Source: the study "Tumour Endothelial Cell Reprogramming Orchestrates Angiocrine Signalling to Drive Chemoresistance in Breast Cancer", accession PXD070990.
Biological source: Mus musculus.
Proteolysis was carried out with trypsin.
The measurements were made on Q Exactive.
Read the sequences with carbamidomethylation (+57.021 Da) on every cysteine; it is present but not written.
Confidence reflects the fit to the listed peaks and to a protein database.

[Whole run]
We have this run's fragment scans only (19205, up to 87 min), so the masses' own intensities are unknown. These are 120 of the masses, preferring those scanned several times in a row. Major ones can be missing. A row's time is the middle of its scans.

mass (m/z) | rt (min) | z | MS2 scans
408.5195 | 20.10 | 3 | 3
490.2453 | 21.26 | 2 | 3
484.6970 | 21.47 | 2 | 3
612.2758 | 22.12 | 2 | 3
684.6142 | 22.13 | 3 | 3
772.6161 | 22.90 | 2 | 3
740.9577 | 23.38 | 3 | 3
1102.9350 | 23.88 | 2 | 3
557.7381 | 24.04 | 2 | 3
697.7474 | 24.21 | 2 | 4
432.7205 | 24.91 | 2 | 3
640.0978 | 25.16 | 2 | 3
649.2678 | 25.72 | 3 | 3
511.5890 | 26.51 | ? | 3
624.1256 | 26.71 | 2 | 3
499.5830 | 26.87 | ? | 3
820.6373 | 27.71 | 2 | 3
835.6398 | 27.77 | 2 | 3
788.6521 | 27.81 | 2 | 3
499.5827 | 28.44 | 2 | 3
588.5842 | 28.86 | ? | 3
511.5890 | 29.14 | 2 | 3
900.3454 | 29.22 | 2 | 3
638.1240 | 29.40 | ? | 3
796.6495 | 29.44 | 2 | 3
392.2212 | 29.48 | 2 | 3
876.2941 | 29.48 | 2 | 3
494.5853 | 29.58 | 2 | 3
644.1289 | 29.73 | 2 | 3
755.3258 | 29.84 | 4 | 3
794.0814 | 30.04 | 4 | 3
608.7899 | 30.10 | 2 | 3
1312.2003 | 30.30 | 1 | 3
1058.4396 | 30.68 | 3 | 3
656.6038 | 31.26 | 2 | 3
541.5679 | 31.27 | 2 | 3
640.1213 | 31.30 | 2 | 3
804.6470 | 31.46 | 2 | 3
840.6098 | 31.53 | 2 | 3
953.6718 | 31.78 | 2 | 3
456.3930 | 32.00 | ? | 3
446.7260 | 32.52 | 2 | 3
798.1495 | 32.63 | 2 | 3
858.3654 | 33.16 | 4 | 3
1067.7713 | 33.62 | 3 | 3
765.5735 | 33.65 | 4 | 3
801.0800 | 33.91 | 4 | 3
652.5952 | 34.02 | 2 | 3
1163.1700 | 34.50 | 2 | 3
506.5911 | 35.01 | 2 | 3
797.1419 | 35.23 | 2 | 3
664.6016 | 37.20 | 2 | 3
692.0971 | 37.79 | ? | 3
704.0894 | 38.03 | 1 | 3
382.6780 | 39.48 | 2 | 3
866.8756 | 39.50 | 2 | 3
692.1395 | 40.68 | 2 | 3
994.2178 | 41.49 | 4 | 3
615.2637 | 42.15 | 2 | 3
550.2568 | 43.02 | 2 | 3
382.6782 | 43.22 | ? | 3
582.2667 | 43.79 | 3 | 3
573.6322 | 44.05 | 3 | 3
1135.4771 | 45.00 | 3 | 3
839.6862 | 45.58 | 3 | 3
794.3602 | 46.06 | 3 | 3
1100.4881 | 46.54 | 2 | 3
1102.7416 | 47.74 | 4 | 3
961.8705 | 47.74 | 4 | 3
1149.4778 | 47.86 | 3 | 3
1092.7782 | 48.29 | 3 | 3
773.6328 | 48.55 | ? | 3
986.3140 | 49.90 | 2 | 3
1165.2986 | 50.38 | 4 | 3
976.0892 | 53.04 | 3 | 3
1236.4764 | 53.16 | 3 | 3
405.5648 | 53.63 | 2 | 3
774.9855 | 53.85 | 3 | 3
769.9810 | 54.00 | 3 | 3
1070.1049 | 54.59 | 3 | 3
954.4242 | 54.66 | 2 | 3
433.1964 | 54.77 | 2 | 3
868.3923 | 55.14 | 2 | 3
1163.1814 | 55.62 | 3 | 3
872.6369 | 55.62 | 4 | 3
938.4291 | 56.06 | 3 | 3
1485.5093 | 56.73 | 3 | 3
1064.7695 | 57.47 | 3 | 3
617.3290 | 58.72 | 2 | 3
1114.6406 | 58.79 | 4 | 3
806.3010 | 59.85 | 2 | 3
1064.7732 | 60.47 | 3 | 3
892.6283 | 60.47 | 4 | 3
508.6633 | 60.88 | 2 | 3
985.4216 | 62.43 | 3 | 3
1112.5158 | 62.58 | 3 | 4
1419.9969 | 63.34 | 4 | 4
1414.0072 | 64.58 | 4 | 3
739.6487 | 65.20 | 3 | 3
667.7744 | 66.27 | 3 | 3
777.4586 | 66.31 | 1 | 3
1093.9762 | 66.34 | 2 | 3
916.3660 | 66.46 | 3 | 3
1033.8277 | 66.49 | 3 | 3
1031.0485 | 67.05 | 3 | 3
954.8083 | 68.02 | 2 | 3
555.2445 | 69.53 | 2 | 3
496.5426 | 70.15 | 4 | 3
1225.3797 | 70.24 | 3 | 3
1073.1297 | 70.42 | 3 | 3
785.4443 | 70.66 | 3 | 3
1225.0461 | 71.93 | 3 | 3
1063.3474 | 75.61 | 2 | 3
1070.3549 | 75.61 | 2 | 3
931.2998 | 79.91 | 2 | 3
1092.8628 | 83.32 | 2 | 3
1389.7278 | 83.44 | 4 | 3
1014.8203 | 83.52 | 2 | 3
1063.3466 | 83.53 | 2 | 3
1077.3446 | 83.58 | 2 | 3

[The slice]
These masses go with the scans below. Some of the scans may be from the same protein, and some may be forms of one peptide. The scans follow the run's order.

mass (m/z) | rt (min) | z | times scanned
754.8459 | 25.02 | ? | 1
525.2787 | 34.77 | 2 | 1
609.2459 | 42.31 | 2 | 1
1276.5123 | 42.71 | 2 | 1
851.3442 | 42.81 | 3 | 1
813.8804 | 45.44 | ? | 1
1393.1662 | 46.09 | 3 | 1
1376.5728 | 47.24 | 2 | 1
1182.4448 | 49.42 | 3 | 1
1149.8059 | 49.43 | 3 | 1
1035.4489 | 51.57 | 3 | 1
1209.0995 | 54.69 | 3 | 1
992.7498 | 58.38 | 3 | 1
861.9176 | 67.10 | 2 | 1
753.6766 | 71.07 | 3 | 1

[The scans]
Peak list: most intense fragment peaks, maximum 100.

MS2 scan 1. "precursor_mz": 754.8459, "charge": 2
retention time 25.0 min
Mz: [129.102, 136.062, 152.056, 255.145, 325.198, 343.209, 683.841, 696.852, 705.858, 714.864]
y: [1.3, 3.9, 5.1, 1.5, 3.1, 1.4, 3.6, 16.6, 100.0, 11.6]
Fragment matches: y_3 (343.209) | y_2-17 (255.145) | b_3-98 (325.198) | parent-98^2+ (705.858)
Sequence: RVS[Phospho]GSATPNSEAPR
Estimated probability: 35%
Other candidates: RVSGSAT[Phospho]PNSEAPR (10%); RVSGSATPNS[Phospho]EAPR (5%); RVSGS[Phospho]ATPNSEAPR (5%); another sequence or form (45%)
From: ATP-dependent RNA helicase DDX51 (Ddx51, Q6P9R1), if the peptide is right

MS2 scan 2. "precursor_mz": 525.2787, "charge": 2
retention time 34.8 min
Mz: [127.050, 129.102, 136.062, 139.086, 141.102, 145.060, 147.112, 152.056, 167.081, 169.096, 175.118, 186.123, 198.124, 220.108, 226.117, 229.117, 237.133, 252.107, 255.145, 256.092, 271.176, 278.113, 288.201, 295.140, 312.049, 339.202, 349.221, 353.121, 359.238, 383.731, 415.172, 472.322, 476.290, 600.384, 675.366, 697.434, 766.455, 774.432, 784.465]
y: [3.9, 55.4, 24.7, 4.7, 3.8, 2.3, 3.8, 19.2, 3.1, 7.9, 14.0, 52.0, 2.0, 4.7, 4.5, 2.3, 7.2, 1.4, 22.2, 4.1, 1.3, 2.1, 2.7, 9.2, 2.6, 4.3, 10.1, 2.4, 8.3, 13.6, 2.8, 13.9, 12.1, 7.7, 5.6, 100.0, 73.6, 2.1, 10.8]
Fragment matches: y_1 (175.118) | y_2 (288.201) | y_3 (359.238) | y_4 (472.322) | y_5 (600.384) | y_6 (697.434) | y_6^2+ (349.221) | b_2 (186.123) | b_3 (353.121) | y_2-17 (271.176) | y_7-98 (766.455) | y_7-98^2+ (383.731) | b_2-17 (169.096) | b_3-98 (255.145) | parent-98^2+ (476.290) | int PQ-28 (198.124) | int PQ (226.117) | int PQL (339.202)
Sequence: GKS[Phospho]PQLALR
Estimated probability: 99%
From: UBX domain-containing protein 6 (Ubxn6, Q99PL6)

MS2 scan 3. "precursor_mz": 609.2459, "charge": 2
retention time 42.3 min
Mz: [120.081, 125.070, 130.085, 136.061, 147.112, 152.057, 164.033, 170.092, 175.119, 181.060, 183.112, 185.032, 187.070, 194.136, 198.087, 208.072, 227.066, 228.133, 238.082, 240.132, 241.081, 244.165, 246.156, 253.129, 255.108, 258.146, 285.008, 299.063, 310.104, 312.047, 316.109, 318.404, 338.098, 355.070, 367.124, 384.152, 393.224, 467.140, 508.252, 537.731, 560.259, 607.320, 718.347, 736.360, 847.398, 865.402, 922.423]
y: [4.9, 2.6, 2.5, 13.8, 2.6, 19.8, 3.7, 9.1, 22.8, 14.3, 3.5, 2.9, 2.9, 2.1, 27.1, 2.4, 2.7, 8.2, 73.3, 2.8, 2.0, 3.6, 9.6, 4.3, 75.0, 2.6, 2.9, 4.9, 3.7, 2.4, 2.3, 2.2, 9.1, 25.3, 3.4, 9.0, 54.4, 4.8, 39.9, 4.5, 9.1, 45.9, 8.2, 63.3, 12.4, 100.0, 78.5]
Fragment matches: y_1 (175.119) | y_2 (246.156) | y_3 (393.224) | y_4 (508.252) | y_5 (607.320) | y_6 (736.360) | y_7 (865.402) | y_8 (922.423) | y_6-18 (718.347) | y_7-18 (847.398) | b_2-98 (198.087) | b_3-98 (255.108) | b_4-98 (384.152) | parent-98^2+ (560.259) | int GE (187.070) | immonium F (120.081)
Sequence: S[Phospho]QGEEVDFAR
Estimated probability: 99%
From: N(G),N(G)-dimethylarginine dimethylaminohydrolase 1 (Ddah1, Q9CWS0)

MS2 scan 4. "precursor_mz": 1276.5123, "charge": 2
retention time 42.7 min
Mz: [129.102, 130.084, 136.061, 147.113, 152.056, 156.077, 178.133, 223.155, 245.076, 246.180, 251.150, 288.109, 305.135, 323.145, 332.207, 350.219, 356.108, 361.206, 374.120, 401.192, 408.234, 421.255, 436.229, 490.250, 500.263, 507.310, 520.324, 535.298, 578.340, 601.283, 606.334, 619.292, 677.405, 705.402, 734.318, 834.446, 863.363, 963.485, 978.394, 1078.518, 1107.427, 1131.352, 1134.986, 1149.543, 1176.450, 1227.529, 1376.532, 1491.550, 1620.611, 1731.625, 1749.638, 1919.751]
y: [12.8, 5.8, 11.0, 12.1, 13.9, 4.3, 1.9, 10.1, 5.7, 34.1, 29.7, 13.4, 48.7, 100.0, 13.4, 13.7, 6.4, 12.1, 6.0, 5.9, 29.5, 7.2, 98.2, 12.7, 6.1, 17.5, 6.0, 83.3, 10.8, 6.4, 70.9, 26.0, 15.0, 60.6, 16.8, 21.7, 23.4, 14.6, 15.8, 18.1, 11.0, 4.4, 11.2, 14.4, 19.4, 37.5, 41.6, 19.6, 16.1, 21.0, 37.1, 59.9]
Fragment matches: y_1 (147.113) | y_2 (246.180) | y_3 (361.206) | y_4 (490.250) | y_5 (619.292) | y_6 (734.318) | y_7 (863.363) | y_8 (978.394) | y_9 (1107.427) | b_3 (323.145) | b_4 (436.229) | b_5 (535.298) | b_6 (606.334) | b_7 (705.402) | b_8 (834.446) | b_9 (963.485) | b_10 (1078.518) | b_11 (1149.543) | y_1-18 (129.102) | y_1-17 (130.084) | y_5-18 (601.283) | y_10-98 (1176.450) | y_12-98 (1376.532) | y_13-98 (1491.550) | y_14-98 (1620.611) | y_15-98 (1749.638) | y_17-98 (1919.751) | y_20-98^2+ (1134.986) | b_3-18 (305.135) | a_4 (408.234) | a_6 (578.340) | a_7 (677.405) | parent-98^2+ (1227.529) | int HL-28 (223.155) | int ED (245.076) | int HL (251.150) | int HLV (350.219) | int EED-18 (356.108) | int EED (374.120) | int HLVA (421.255)
Sequence: GQHLVAVEEDAES[Phospho]EDEDEEDVK
Estimated probability: 99%
From: Nucleophosmin (Npm1, Q61937)

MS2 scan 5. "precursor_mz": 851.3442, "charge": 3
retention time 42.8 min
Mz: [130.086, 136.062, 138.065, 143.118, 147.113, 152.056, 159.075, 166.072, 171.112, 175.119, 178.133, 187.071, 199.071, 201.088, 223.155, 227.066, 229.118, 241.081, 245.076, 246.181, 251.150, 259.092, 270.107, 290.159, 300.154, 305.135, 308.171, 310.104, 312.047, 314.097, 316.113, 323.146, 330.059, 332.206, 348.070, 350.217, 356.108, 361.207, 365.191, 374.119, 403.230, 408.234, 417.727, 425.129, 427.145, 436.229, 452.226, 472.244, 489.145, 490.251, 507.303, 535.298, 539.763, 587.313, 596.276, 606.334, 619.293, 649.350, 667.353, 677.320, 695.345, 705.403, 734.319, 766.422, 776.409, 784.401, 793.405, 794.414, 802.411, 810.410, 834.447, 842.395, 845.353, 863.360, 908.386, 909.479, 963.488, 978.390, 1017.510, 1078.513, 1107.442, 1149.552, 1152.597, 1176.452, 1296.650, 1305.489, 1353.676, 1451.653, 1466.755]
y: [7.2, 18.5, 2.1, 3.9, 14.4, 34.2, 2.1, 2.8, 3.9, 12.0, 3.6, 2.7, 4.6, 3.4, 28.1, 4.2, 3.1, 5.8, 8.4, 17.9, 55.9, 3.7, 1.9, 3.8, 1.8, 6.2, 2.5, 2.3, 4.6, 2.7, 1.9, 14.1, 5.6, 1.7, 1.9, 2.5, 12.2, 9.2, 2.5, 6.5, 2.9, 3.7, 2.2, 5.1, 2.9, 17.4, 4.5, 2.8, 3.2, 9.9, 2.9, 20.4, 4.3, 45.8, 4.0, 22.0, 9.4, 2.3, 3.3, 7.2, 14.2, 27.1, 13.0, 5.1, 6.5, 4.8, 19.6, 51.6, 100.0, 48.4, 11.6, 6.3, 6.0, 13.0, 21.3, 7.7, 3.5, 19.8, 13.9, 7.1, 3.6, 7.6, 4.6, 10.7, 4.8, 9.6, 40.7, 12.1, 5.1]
Same neutral mass as scan 4, in a different charge state and at about the same time. Shared peaks include that scan's y_1, y_2, y_3, y_4, y_5, y_6, y_7 and y_8.
Fragment matches: y_1 (147.113) | y_2 (246.181) | y_3 (361.207) | y_4 (490.251) | y_5 (619.293) | y_6 (734.319) | y_7 (863.360) | y_8 (978.390) | b_3 (323.146) | b_4 (436.229) | b_5 (535.298) | b_6 (606.334) | b_7 (705.403) | b_8 (834.447) | b_8^2+ (417.727) | b_9 (963.488) | b_10 (1078.513) | b_10^2+ (539.763) | b_11 (1149.552) | y_1-17 (130.086) | y_4-18 (472.244) | y_10-98 (1176.452) | y_11-98 (1305.489) | b_3-18 (305.135) | a_4 (408.234) | a_5 (507.303) | int AVE (300.154) | int EDA (316.113) | int HLV (350.217) | int EED-18 (356.108) | int EED (374.119) | int EDED (489.145)
Sequence: GQHLVAVEEDAES[Phospho]EDEDEEDVK
Estimated probability: 99%
From: Nucleophosmin (Npm1, Q61937)

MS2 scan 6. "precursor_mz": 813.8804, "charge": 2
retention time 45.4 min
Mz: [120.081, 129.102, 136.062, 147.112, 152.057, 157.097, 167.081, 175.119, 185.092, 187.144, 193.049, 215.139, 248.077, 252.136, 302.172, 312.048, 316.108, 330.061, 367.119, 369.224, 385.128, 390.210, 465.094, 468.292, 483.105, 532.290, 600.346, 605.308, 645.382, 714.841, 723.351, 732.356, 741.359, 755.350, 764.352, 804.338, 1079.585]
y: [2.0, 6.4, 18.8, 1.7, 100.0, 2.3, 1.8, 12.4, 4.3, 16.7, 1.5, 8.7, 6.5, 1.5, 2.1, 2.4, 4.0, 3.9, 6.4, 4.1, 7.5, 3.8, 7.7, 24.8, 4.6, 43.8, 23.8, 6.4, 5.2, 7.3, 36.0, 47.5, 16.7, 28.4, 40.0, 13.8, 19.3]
Fragment matches: y_1 (175.119) | y_4 (532.290) | y_5 (645.382) | b_2 (215.139) | b_3 (302.172) | y_4-64 (468.292) | a_2 (187.144)
Sequence: TISPSTS[Phospho]NNIPLM[Oxidation]R
Estimated probability: 30%
Other candidates: TISPS[Phospho]TSNNIPLM[Oxidation]R (25%); TIS[Phospho]PSTSNNIPLM[Oxidation]R (15%); TISPST[Phospho]SNNIPLM[Oxidation]R (15%)
From: Serine/threonine-protein kinase D3 (Prkd3, Q8K1Y2) (or a close relative)

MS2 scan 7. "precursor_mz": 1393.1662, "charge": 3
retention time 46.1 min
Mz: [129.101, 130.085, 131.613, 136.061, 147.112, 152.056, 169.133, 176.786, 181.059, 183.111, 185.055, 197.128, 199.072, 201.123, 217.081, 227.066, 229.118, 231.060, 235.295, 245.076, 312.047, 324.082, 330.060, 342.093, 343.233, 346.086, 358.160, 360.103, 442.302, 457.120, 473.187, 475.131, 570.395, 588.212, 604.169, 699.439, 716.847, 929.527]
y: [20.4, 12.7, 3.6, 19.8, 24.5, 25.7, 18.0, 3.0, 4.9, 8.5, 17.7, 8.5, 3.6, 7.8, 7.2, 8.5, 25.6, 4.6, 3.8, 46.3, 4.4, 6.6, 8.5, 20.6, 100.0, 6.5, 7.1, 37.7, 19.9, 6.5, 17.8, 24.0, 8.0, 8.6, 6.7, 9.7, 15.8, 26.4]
Fragment matches: y_1 (147.112) | y_3 (343.233) | y_4 (442.302) | y_5 (570.395) | y_6 (699.439) | y_8 (929.527) | b_2 (229.118) | b_3 (358.160) | b_4 (473.187) | b_5 (588.212) | y_1-18 (129.101) | y_1-17 (130.085) | a_2 (201.123) | int VP-28 (169.133) | int VP (197.128) | int DE-28 (217.081) | int DE-18 (227.066) | int DD (231.060) | int DE (245.076) | int DED-18 (342.093) | int DDD (346.086) | int DED (360.103) | int DEDD (475.131)
Sequence: LDEDDEDDDEDDEDDEDDDDDDFDEEETEEKVPVK
Estimated probability: 90%
From: Nucleophosmin (Npm1, Q61937)

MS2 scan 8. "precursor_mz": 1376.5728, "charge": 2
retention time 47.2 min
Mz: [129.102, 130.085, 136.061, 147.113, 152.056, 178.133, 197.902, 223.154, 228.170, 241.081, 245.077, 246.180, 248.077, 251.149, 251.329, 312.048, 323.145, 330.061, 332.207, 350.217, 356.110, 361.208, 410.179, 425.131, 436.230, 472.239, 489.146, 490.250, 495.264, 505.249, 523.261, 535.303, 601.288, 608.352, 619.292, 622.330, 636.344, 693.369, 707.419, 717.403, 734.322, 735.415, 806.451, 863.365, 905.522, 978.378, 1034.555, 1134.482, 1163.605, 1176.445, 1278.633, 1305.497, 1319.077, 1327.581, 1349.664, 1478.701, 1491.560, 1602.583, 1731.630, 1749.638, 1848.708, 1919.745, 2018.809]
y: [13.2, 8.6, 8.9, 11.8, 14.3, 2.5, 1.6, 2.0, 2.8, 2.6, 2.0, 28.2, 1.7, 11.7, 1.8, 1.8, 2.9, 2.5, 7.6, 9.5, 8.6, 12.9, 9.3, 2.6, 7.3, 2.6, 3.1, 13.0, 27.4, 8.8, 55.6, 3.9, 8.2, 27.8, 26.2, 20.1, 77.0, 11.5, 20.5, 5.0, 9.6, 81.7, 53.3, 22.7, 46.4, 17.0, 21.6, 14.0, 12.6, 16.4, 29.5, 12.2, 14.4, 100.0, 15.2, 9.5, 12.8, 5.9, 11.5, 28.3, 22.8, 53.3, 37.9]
Compared with scan 5, this peptide measures about 200.12 Da heavier. The peaks in common include scan 5's y_1, y_2, y_3, y_4, y_5, y_6, y_7 and y_8. Moved by the same mass: scan 5's b_3 to 523.261 (b_5 here), b_4 to 636.344 (b_6 here), b_5 to 735.415 (b_7 here), b_6 to 806.451 (b_8 here), b_7 to 905.522 (b_9 here).
Fragment matches: y_1 (147.113) | y_2 (246.180) | y_3 (361.208) | y_4 (490.250) | y_5 (619.292) | y_6 (734.322) | y_7 (863.365) | y_8 (978.378) | b_5 (523.261) | b_6 (636.344) | b_7 (735.415) | b_8 (806.451) | b_9 (905.522) | b_10 (1034.555) | b_11 (1163.605) | b_12 (1278.633) | b_13 (1349.664) | b_14 (1478.701) | b_18 (2018.809) | y_1-18 (129.102) | y_1-17 (130.085) | y_2-18 (228.170) | y_4-18 (472.239) | y_5-18 (601.288) | y_10-98 (1176.445) | y_11-98 (1305.497) | y_13-98 (1491.560) | y_15-98 (1749.638) | y_16-98 (1848.708) | y_17-98 (1919.745) | b_5-18 (505.249) | b_7-18 (717.403) | a_5 (495.264) | a_6 (608.352) | a_7 (707.419) | parent-98^2+ (1327.581) | int HL-28 (223.154) | int ED (245.077) | int HL (251.149) | int GQH (323.145) | int HLV (350.217) | int SGQH (410.179) | int GQHL (436.230) | int EDED (489.146)
Sequence: ISGQHLVAVEEDAES[Phospho]EDEDEEDVK
Estimated probability: 99%
From: Nucleophosmin (Npm1, Q61937)

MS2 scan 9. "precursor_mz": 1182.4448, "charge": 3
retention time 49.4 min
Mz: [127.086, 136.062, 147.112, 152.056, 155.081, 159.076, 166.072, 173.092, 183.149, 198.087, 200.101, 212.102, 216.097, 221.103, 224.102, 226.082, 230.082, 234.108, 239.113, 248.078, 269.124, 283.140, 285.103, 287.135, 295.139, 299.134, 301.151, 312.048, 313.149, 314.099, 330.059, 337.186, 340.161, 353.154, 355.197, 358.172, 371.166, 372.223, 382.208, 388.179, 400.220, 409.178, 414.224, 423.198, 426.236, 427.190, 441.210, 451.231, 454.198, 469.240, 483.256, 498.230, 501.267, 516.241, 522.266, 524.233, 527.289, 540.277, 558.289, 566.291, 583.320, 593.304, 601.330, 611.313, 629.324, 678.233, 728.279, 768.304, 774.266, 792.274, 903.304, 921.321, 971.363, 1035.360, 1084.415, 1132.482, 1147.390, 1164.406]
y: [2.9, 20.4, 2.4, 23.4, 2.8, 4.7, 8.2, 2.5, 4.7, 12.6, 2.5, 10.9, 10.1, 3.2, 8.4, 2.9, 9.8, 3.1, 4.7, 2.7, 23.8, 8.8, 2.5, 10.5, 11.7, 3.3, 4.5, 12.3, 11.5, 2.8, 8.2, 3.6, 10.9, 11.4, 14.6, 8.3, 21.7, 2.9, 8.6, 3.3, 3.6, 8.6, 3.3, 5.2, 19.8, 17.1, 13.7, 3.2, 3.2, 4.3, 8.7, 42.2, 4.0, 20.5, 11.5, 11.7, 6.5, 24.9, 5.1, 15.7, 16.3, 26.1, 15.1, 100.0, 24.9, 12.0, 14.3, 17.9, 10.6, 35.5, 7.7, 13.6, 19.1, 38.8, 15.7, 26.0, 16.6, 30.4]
Fragment matches: y_2 (234.108) | y_3 (371.166) | y_5 (678.233) | y_6 (792.274) | y_7 (921.321) | y_8 (1035.360) | y_9 (1164.406) | b_3 (216.097) | b_4 (287.135) | b_5 (358.172) | b_7 (516.241) | b_8 (629.324) | y_3-18 (353.154) | y_6-64 (728.279) | y_6-18 (774.266) | y_7-18 (903.304) | y_8-64 (971.363) | b_3-18 (198.087) | b_4-18 (269.124) | b_5-18 (340.161) | b_6-18 (441.210) | b_7-18 (498.230) | b_8-18 (611.313) | a_8 (601.330) | int AT-18 (155.081) | int AS (159.076) | int AT (173.092) | int HT-18 (221.103) | int HT (239.113) | int M[Oxidation]H (285.103) | int ASAA (301.151)
Sequence: GASAATGIPLES[Phospho]DEDSNDNDNDLENENCM[Oxidation]HTN
Estimated probability: 50%
Other candidates: GASAATGIPLESDEDS[Phospho]NDNDNDLENENCM[Oxidation]HTN (35%)
From: Ubiquitin carboxyl-terminal hydrolase 15 (Usp15, Q8R5H1)

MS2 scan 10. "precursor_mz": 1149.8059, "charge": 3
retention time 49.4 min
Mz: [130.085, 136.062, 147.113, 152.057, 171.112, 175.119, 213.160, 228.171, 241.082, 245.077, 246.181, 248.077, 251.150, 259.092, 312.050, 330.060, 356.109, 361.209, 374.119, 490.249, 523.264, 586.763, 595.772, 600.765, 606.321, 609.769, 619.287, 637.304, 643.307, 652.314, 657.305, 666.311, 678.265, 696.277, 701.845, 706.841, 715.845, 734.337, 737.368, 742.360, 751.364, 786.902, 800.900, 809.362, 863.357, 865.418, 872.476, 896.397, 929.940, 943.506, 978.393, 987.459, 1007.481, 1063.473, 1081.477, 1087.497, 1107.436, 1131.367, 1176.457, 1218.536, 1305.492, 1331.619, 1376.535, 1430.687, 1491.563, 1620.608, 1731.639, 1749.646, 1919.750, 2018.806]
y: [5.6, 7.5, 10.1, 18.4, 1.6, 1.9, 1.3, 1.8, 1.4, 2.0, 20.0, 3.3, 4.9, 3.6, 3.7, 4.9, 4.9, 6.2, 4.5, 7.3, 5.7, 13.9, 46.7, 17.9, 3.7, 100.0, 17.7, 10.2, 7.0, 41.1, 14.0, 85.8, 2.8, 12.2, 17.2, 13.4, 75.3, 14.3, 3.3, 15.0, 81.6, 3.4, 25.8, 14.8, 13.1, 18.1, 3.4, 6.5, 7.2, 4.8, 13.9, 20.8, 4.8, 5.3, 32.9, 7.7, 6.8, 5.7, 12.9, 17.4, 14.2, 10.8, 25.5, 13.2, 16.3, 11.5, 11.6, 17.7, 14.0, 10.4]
Against scan 8, this peptide measures about 695.26 Da heavier. Shared peaks include that scan's y_1, y_2, y_3, y_4, y_5, y_7 and y_8.
Fragment matches: y_1 (147.113) | y_2 (246.181) | y_3 (361.209) | y_4 (490.249) | y_5 (619.287) | y_7 (863.357) | y_8 (978.393) | y_9 (1107.436) | y_1-17 (130.085) | y_2-18 (228.171) | y_10-18 (1176.457) | y_11-18 (1305.492) | y_12-18 (1376.535) | y_13-18 (1491.563) | y_14-18 (1620.608) | y_15-18 (1749.646) | y_17-18 (1919.750) | y_18-18 (2018.806) | b_11-98 (1063.473) | b_12-98^2+ (600.765) | b_13-98^2+ (657.305) | b_14-98^2+ (706.841) | b_15-98^2+ (742.360) | b_17-18^2+ (896.397) | int EED-18 (356.109) | int EED (374.119)
Sequence: CGS[Phospho]GPVHISGQ[Deamidated]HLVAVEEDAESEDEDEEDVK
Estimated probability: 85%
Other candidates: another sequence or form (15%)
From: Nucleophosmin (Npm1, Q61937)

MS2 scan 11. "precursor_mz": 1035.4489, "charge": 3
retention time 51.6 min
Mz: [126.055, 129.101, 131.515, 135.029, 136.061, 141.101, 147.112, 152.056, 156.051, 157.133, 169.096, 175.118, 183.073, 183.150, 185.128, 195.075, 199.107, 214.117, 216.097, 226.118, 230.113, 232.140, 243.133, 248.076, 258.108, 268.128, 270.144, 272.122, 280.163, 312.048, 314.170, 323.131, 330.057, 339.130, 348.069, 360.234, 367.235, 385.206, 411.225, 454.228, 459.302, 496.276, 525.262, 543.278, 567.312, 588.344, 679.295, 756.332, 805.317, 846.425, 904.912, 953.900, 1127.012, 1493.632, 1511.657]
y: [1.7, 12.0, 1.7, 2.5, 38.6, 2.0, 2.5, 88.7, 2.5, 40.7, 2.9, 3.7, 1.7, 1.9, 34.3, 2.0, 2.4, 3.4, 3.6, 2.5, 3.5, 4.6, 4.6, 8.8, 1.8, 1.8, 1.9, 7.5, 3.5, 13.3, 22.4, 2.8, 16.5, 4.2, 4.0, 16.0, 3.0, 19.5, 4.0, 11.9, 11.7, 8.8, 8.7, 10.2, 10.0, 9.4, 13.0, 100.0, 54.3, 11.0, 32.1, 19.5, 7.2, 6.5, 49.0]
Fragment matches: y_1 (147.112) | y_3 (360.234) | y_4 (459.302) | y_5 (588.344) | y_7 (846.425) | b_2 (185.128) | b_3 (314.170) | b_4 (385.206) | b_6 (543.278) | y_1-18 (129.101) | y_14-98^2+ (805.317) | y_17-98^2+ (953.900) | b_6-18 (525.262) | a_2 (157.133) | int AAS (230.113) | int EAA (272.122)
Sequence: ALEAASLSQQTPSLPGS[Phospho]DS[Phospho]EEEEEVGRK
Estimated probability: 85%
Other candidates: another sequence or form (15%)
From: Ribosomal RNA-processing protein 8 (Rrp8, Q9DB85)

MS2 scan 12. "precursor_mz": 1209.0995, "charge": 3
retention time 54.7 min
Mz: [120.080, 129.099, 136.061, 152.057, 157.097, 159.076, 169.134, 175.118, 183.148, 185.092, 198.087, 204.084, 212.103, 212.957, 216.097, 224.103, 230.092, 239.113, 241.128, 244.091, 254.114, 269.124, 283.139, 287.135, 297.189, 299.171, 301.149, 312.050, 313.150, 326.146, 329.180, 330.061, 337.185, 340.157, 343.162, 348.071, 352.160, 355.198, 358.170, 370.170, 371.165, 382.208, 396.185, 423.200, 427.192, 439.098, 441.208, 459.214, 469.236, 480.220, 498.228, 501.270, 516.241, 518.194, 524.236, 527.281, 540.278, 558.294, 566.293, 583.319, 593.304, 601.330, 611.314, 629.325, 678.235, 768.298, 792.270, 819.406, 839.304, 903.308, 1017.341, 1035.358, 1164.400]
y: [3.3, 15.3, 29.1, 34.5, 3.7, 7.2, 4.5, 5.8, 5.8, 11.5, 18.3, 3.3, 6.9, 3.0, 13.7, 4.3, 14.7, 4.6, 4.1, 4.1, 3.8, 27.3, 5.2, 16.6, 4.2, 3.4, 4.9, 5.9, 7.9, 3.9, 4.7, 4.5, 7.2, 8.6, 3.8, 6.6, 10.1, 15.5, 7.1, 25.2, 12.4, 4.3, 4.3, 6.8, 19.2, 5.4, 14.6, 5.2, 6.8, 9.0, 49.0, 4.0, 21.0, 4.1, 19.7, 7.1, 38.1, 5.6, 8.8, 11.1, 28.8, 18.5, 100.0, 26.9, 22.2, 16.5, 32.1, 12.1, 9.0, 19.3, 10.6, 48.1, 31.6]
Fragment matches: y_3 (371.165) | y_4 (518.194) | y_5 (678.235) | y_6 (792.270) | y_8 (1035.358) | y_9 (1164.400) | b_3 (216.097) | b_4 (287.135) | b_5 (358.170) | b_6 (459.214) | b_7 (516.241) | b_8 (629.325) | y_7-18 (903.308) | y_8-18 (1017.341) | b_3-18 (198.087) | b_4-18 (269.124) | b_5-18 (340.157) | b_6-18 (441.208) | b_7-18 (498.228) | b_8-18 (611.314) | a_8 (601.330) | int AS (159.076) | int HT (239.113) | int EN (244.091) | int ASAA (301.149) | int NDL (343.162)
Sequence: GASAATGIPLES[Phospho]DEDS[Phospho]NDNDNDLENENCM[Oxidation]HTN
Estimated probability: 90%
From: Ubiquitin carboxyl-terminal hydrolase 15 (Usp15, Q8R5H1)

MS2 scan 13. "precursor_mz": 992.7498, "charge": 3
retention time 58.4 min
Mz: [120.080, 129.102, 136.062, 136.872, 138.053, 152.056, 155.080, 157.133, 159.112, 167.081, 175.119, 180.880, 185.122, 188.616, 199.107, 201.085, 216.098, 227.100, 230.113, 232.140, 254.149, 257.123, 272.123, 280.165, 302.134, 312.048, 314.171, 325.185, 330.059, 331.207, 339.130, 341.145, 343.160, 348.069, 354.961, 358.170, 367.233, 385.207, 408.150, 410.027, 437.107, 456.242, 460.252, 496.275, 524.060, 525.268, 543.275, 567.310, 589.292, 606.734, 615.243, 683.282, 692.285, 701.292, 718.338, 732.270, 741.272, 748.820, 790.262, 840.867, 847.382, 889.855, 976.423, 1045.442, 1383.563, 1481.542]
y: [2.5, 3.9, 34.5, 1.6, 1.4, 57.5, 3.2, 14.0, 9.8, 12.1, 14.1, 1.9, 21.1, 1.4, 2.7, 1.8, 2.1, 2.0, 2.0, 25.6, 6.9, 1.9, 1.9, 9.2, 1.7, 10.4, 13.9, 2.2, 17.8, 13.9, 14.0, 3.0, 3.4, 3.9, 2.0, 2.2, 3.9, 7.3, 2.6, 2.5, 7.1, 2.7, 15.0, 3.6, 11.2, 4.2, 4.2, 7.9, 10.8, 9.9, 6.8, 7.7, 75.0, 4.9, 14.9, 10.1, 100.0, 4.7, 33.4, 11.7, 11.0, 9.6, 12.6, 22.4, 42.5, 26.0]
Compared with scan 11, the neutral mass is about 128.10 Da lighter. Shared peaks include scan 11's b_3, b_4 and b_6. Moved by the same mass: that scan's y_3 to 232.140 (y_2 here), y_4 to 331.207 (y_3 here), y_5 to 460.252 (y_4 here), y_7 to 718.338 (y_6 here).
Fragment matches: y_1 (175.119) | y_2 (232.140) | y_3 (331.207) | y_4 (460.252) | y_5 (589.292) | y_6 (718.338) | y_7 (847.382) | y_8 (976.423) | y_13^2+ (790.262) | b_3 (314.171) | b_4 (385.207) | b_5 (456.242) | b_6 (543.275) | y_9-98 (1045.442) | y_13-98 (1481.542) | y_13-98^2+ (741.272) | y_16-98^2+ (889.855) | b_6-18 (525.268) | a_2 (157.133) | int PG (155.080) | int TP (199.107) | int EA (201.085) | int SQ (216.098) | int QT (230.113) | int QQ (257.123) | int EAA (272.123) | int QQT (358.170) | int PGS[Phospho]D (437.107)
Sequence: ALEAASLSQQTPSLPGS[Phospho]DS[Phospho]EEEEEVGR
Estimated probability: 98%
From: Ribosomal RNA-processing protein 8 (Rrp8, Q9DB85)

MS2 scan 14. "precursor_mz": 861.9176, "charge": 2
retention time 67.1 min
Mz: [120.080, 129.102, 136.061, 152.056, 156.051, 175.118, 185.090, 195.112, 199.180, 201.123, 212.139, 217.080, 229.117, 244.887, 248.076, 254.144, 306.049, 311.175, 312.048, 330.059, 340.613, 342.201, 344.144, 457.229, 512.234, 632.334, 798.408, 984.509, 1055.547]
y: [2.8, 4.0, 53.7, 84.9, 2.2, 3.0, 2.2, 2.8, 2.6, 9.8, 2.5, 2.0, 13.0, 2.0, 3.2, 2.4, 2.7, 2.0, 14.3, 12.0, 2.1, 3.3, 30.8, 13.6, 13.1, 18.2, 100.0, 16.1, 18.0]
Fragment matches: y_1 (175.118) | y_6 (632.334) | b_2 (229.117) | b_3 (344.144) | b_4 (457.229) | y_8-98 (798.408) | y_10-98 (984.509) | y_11-98 (1055.547) | a_2 (201.123) | int PS (185.090) | int LDL (342.201)
Sequence: DLDLLASVPS[Phospho]PSSVSR
Estimated probability: 95%
From: Stromal membrane-associated protein 2 (Smap2, Q7TN29)

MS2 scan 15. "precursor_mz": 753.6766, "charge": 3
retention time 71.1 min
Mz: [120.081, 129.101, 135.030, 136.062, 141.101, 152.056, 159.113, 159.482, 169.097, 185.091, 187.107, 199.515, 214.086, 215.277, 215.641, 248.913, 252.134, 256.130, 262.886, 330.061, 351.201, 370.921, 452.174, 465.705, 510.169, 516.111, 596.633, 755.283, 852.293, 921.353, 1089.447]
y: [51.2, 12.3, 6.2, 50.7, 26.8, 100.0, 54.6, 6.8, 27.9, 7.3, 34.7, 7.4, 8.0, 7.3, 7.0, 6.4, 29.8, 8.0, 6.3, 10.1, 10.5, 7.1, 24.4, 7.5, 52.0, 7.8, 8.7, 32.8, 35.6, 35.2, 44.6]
Fragment matches: y_6 (755.283) | y_8^2+ (510.169) | b_2 (187.107) | y_1-18 (129.101) | y_8-98 (921.353) | y_10-98 (1089.447) | b_2-18 (169.097) | a_2 (159.113) | immonium F (120.081)
Sequence: SVFPATVSAVLPAPS[Phospho]PCSS[Phospho]PK
Estimated probability: 45%
Other candidates: SVFPATVSAVLPAPS[Phospho]PCS[Phospho]SPK (10%); another sequence or form (45%)
From: Serine/threonine-protein kinase D3 (Prkd3, Q8K1Y2), if the peptide is right

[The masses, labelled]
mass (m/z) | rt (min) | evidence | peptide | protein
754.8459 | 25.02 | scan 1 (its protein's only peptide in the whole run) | RVS[Phospho]GSATPNSEAPR (only a guess) | Ddx51, if the peptide is right (rests on one peptide)
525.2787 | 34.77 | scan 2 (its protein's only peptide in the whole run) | GKS[Phospho]PQLALR | Ubxn6 (rests on one peptide)
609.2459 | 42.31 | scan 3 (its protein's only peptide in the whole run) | S[Phospho]QGEEVDFAR | Ddah1 (rests on one peptide)
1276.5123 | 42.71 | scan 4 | GQHLVAVEEDAES[Phospho]EDEDEEDVK | Npm1
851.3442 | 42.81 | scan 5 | GQHLVAVEEDAES[Phospho]EDEDEEDVK | Npm1
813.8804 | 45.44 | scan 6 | TISPSTS[Phospho]NNIPLM[Oxidation]R (site uncertain) | Prkd3 (or a close relative)
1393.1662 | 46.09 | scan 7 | LDEDDEDDDEDDEDDEDDDDDDFDEEETEEKVPVK | Npm1
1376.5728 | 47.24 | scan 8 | ISGQHLVAVEEDAES[Phospho]EDEDEEDVK | Npm1
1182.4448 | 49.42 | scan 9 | GASAATGIPLES[Phospho]DEDSNDNDNDLENENCM[Oxidation]HTN (site uncertain) | Usp15
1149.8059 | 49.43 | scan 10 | CGS[Phospho]GPVHISGQ[Deamidated]HLVAVEEDAESEDEDEEDVK | Npm1
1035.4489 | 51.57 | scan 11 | ALEAASLSQQTPSLPGS[Phospho]DS[Phospho]EEEEEVGRK | Rrp8
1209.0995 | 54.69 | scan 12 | GASAATGIPLES[Phospho]DEDS[Phospho]NDNDNDLENENCM[Oxidation]HTN | Usp15
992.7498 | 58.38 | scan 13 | ALEAASLSQQTPSLPGS[Phospho]DS[Phospho]EEEEEVGR | Rrp8
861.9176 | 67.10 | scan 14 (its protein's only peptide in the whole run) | DLDLLASVPS[Phospho]PSSVSR | Smap2 (rests on one peptide)
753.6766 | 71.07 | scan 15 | SVFPATVSAVLPAPS[Phospho]PCSS[Phospho]PK (only a guess) | Prkd3, if the peptide is right

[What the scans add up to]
- Scans 4, 5, 7, 8 and 10: 4 peptides of Nucleophosmin (Npm1, Q61937). These scans cover residues 104-134 and 158-192 of its 292 residues.
- Scans 11 and 13: 2 peptides of Ribosomal RNA-processing protein 8 (Rrp8, Q9DB85). These scans cover residues 46-73 of its 457 residues.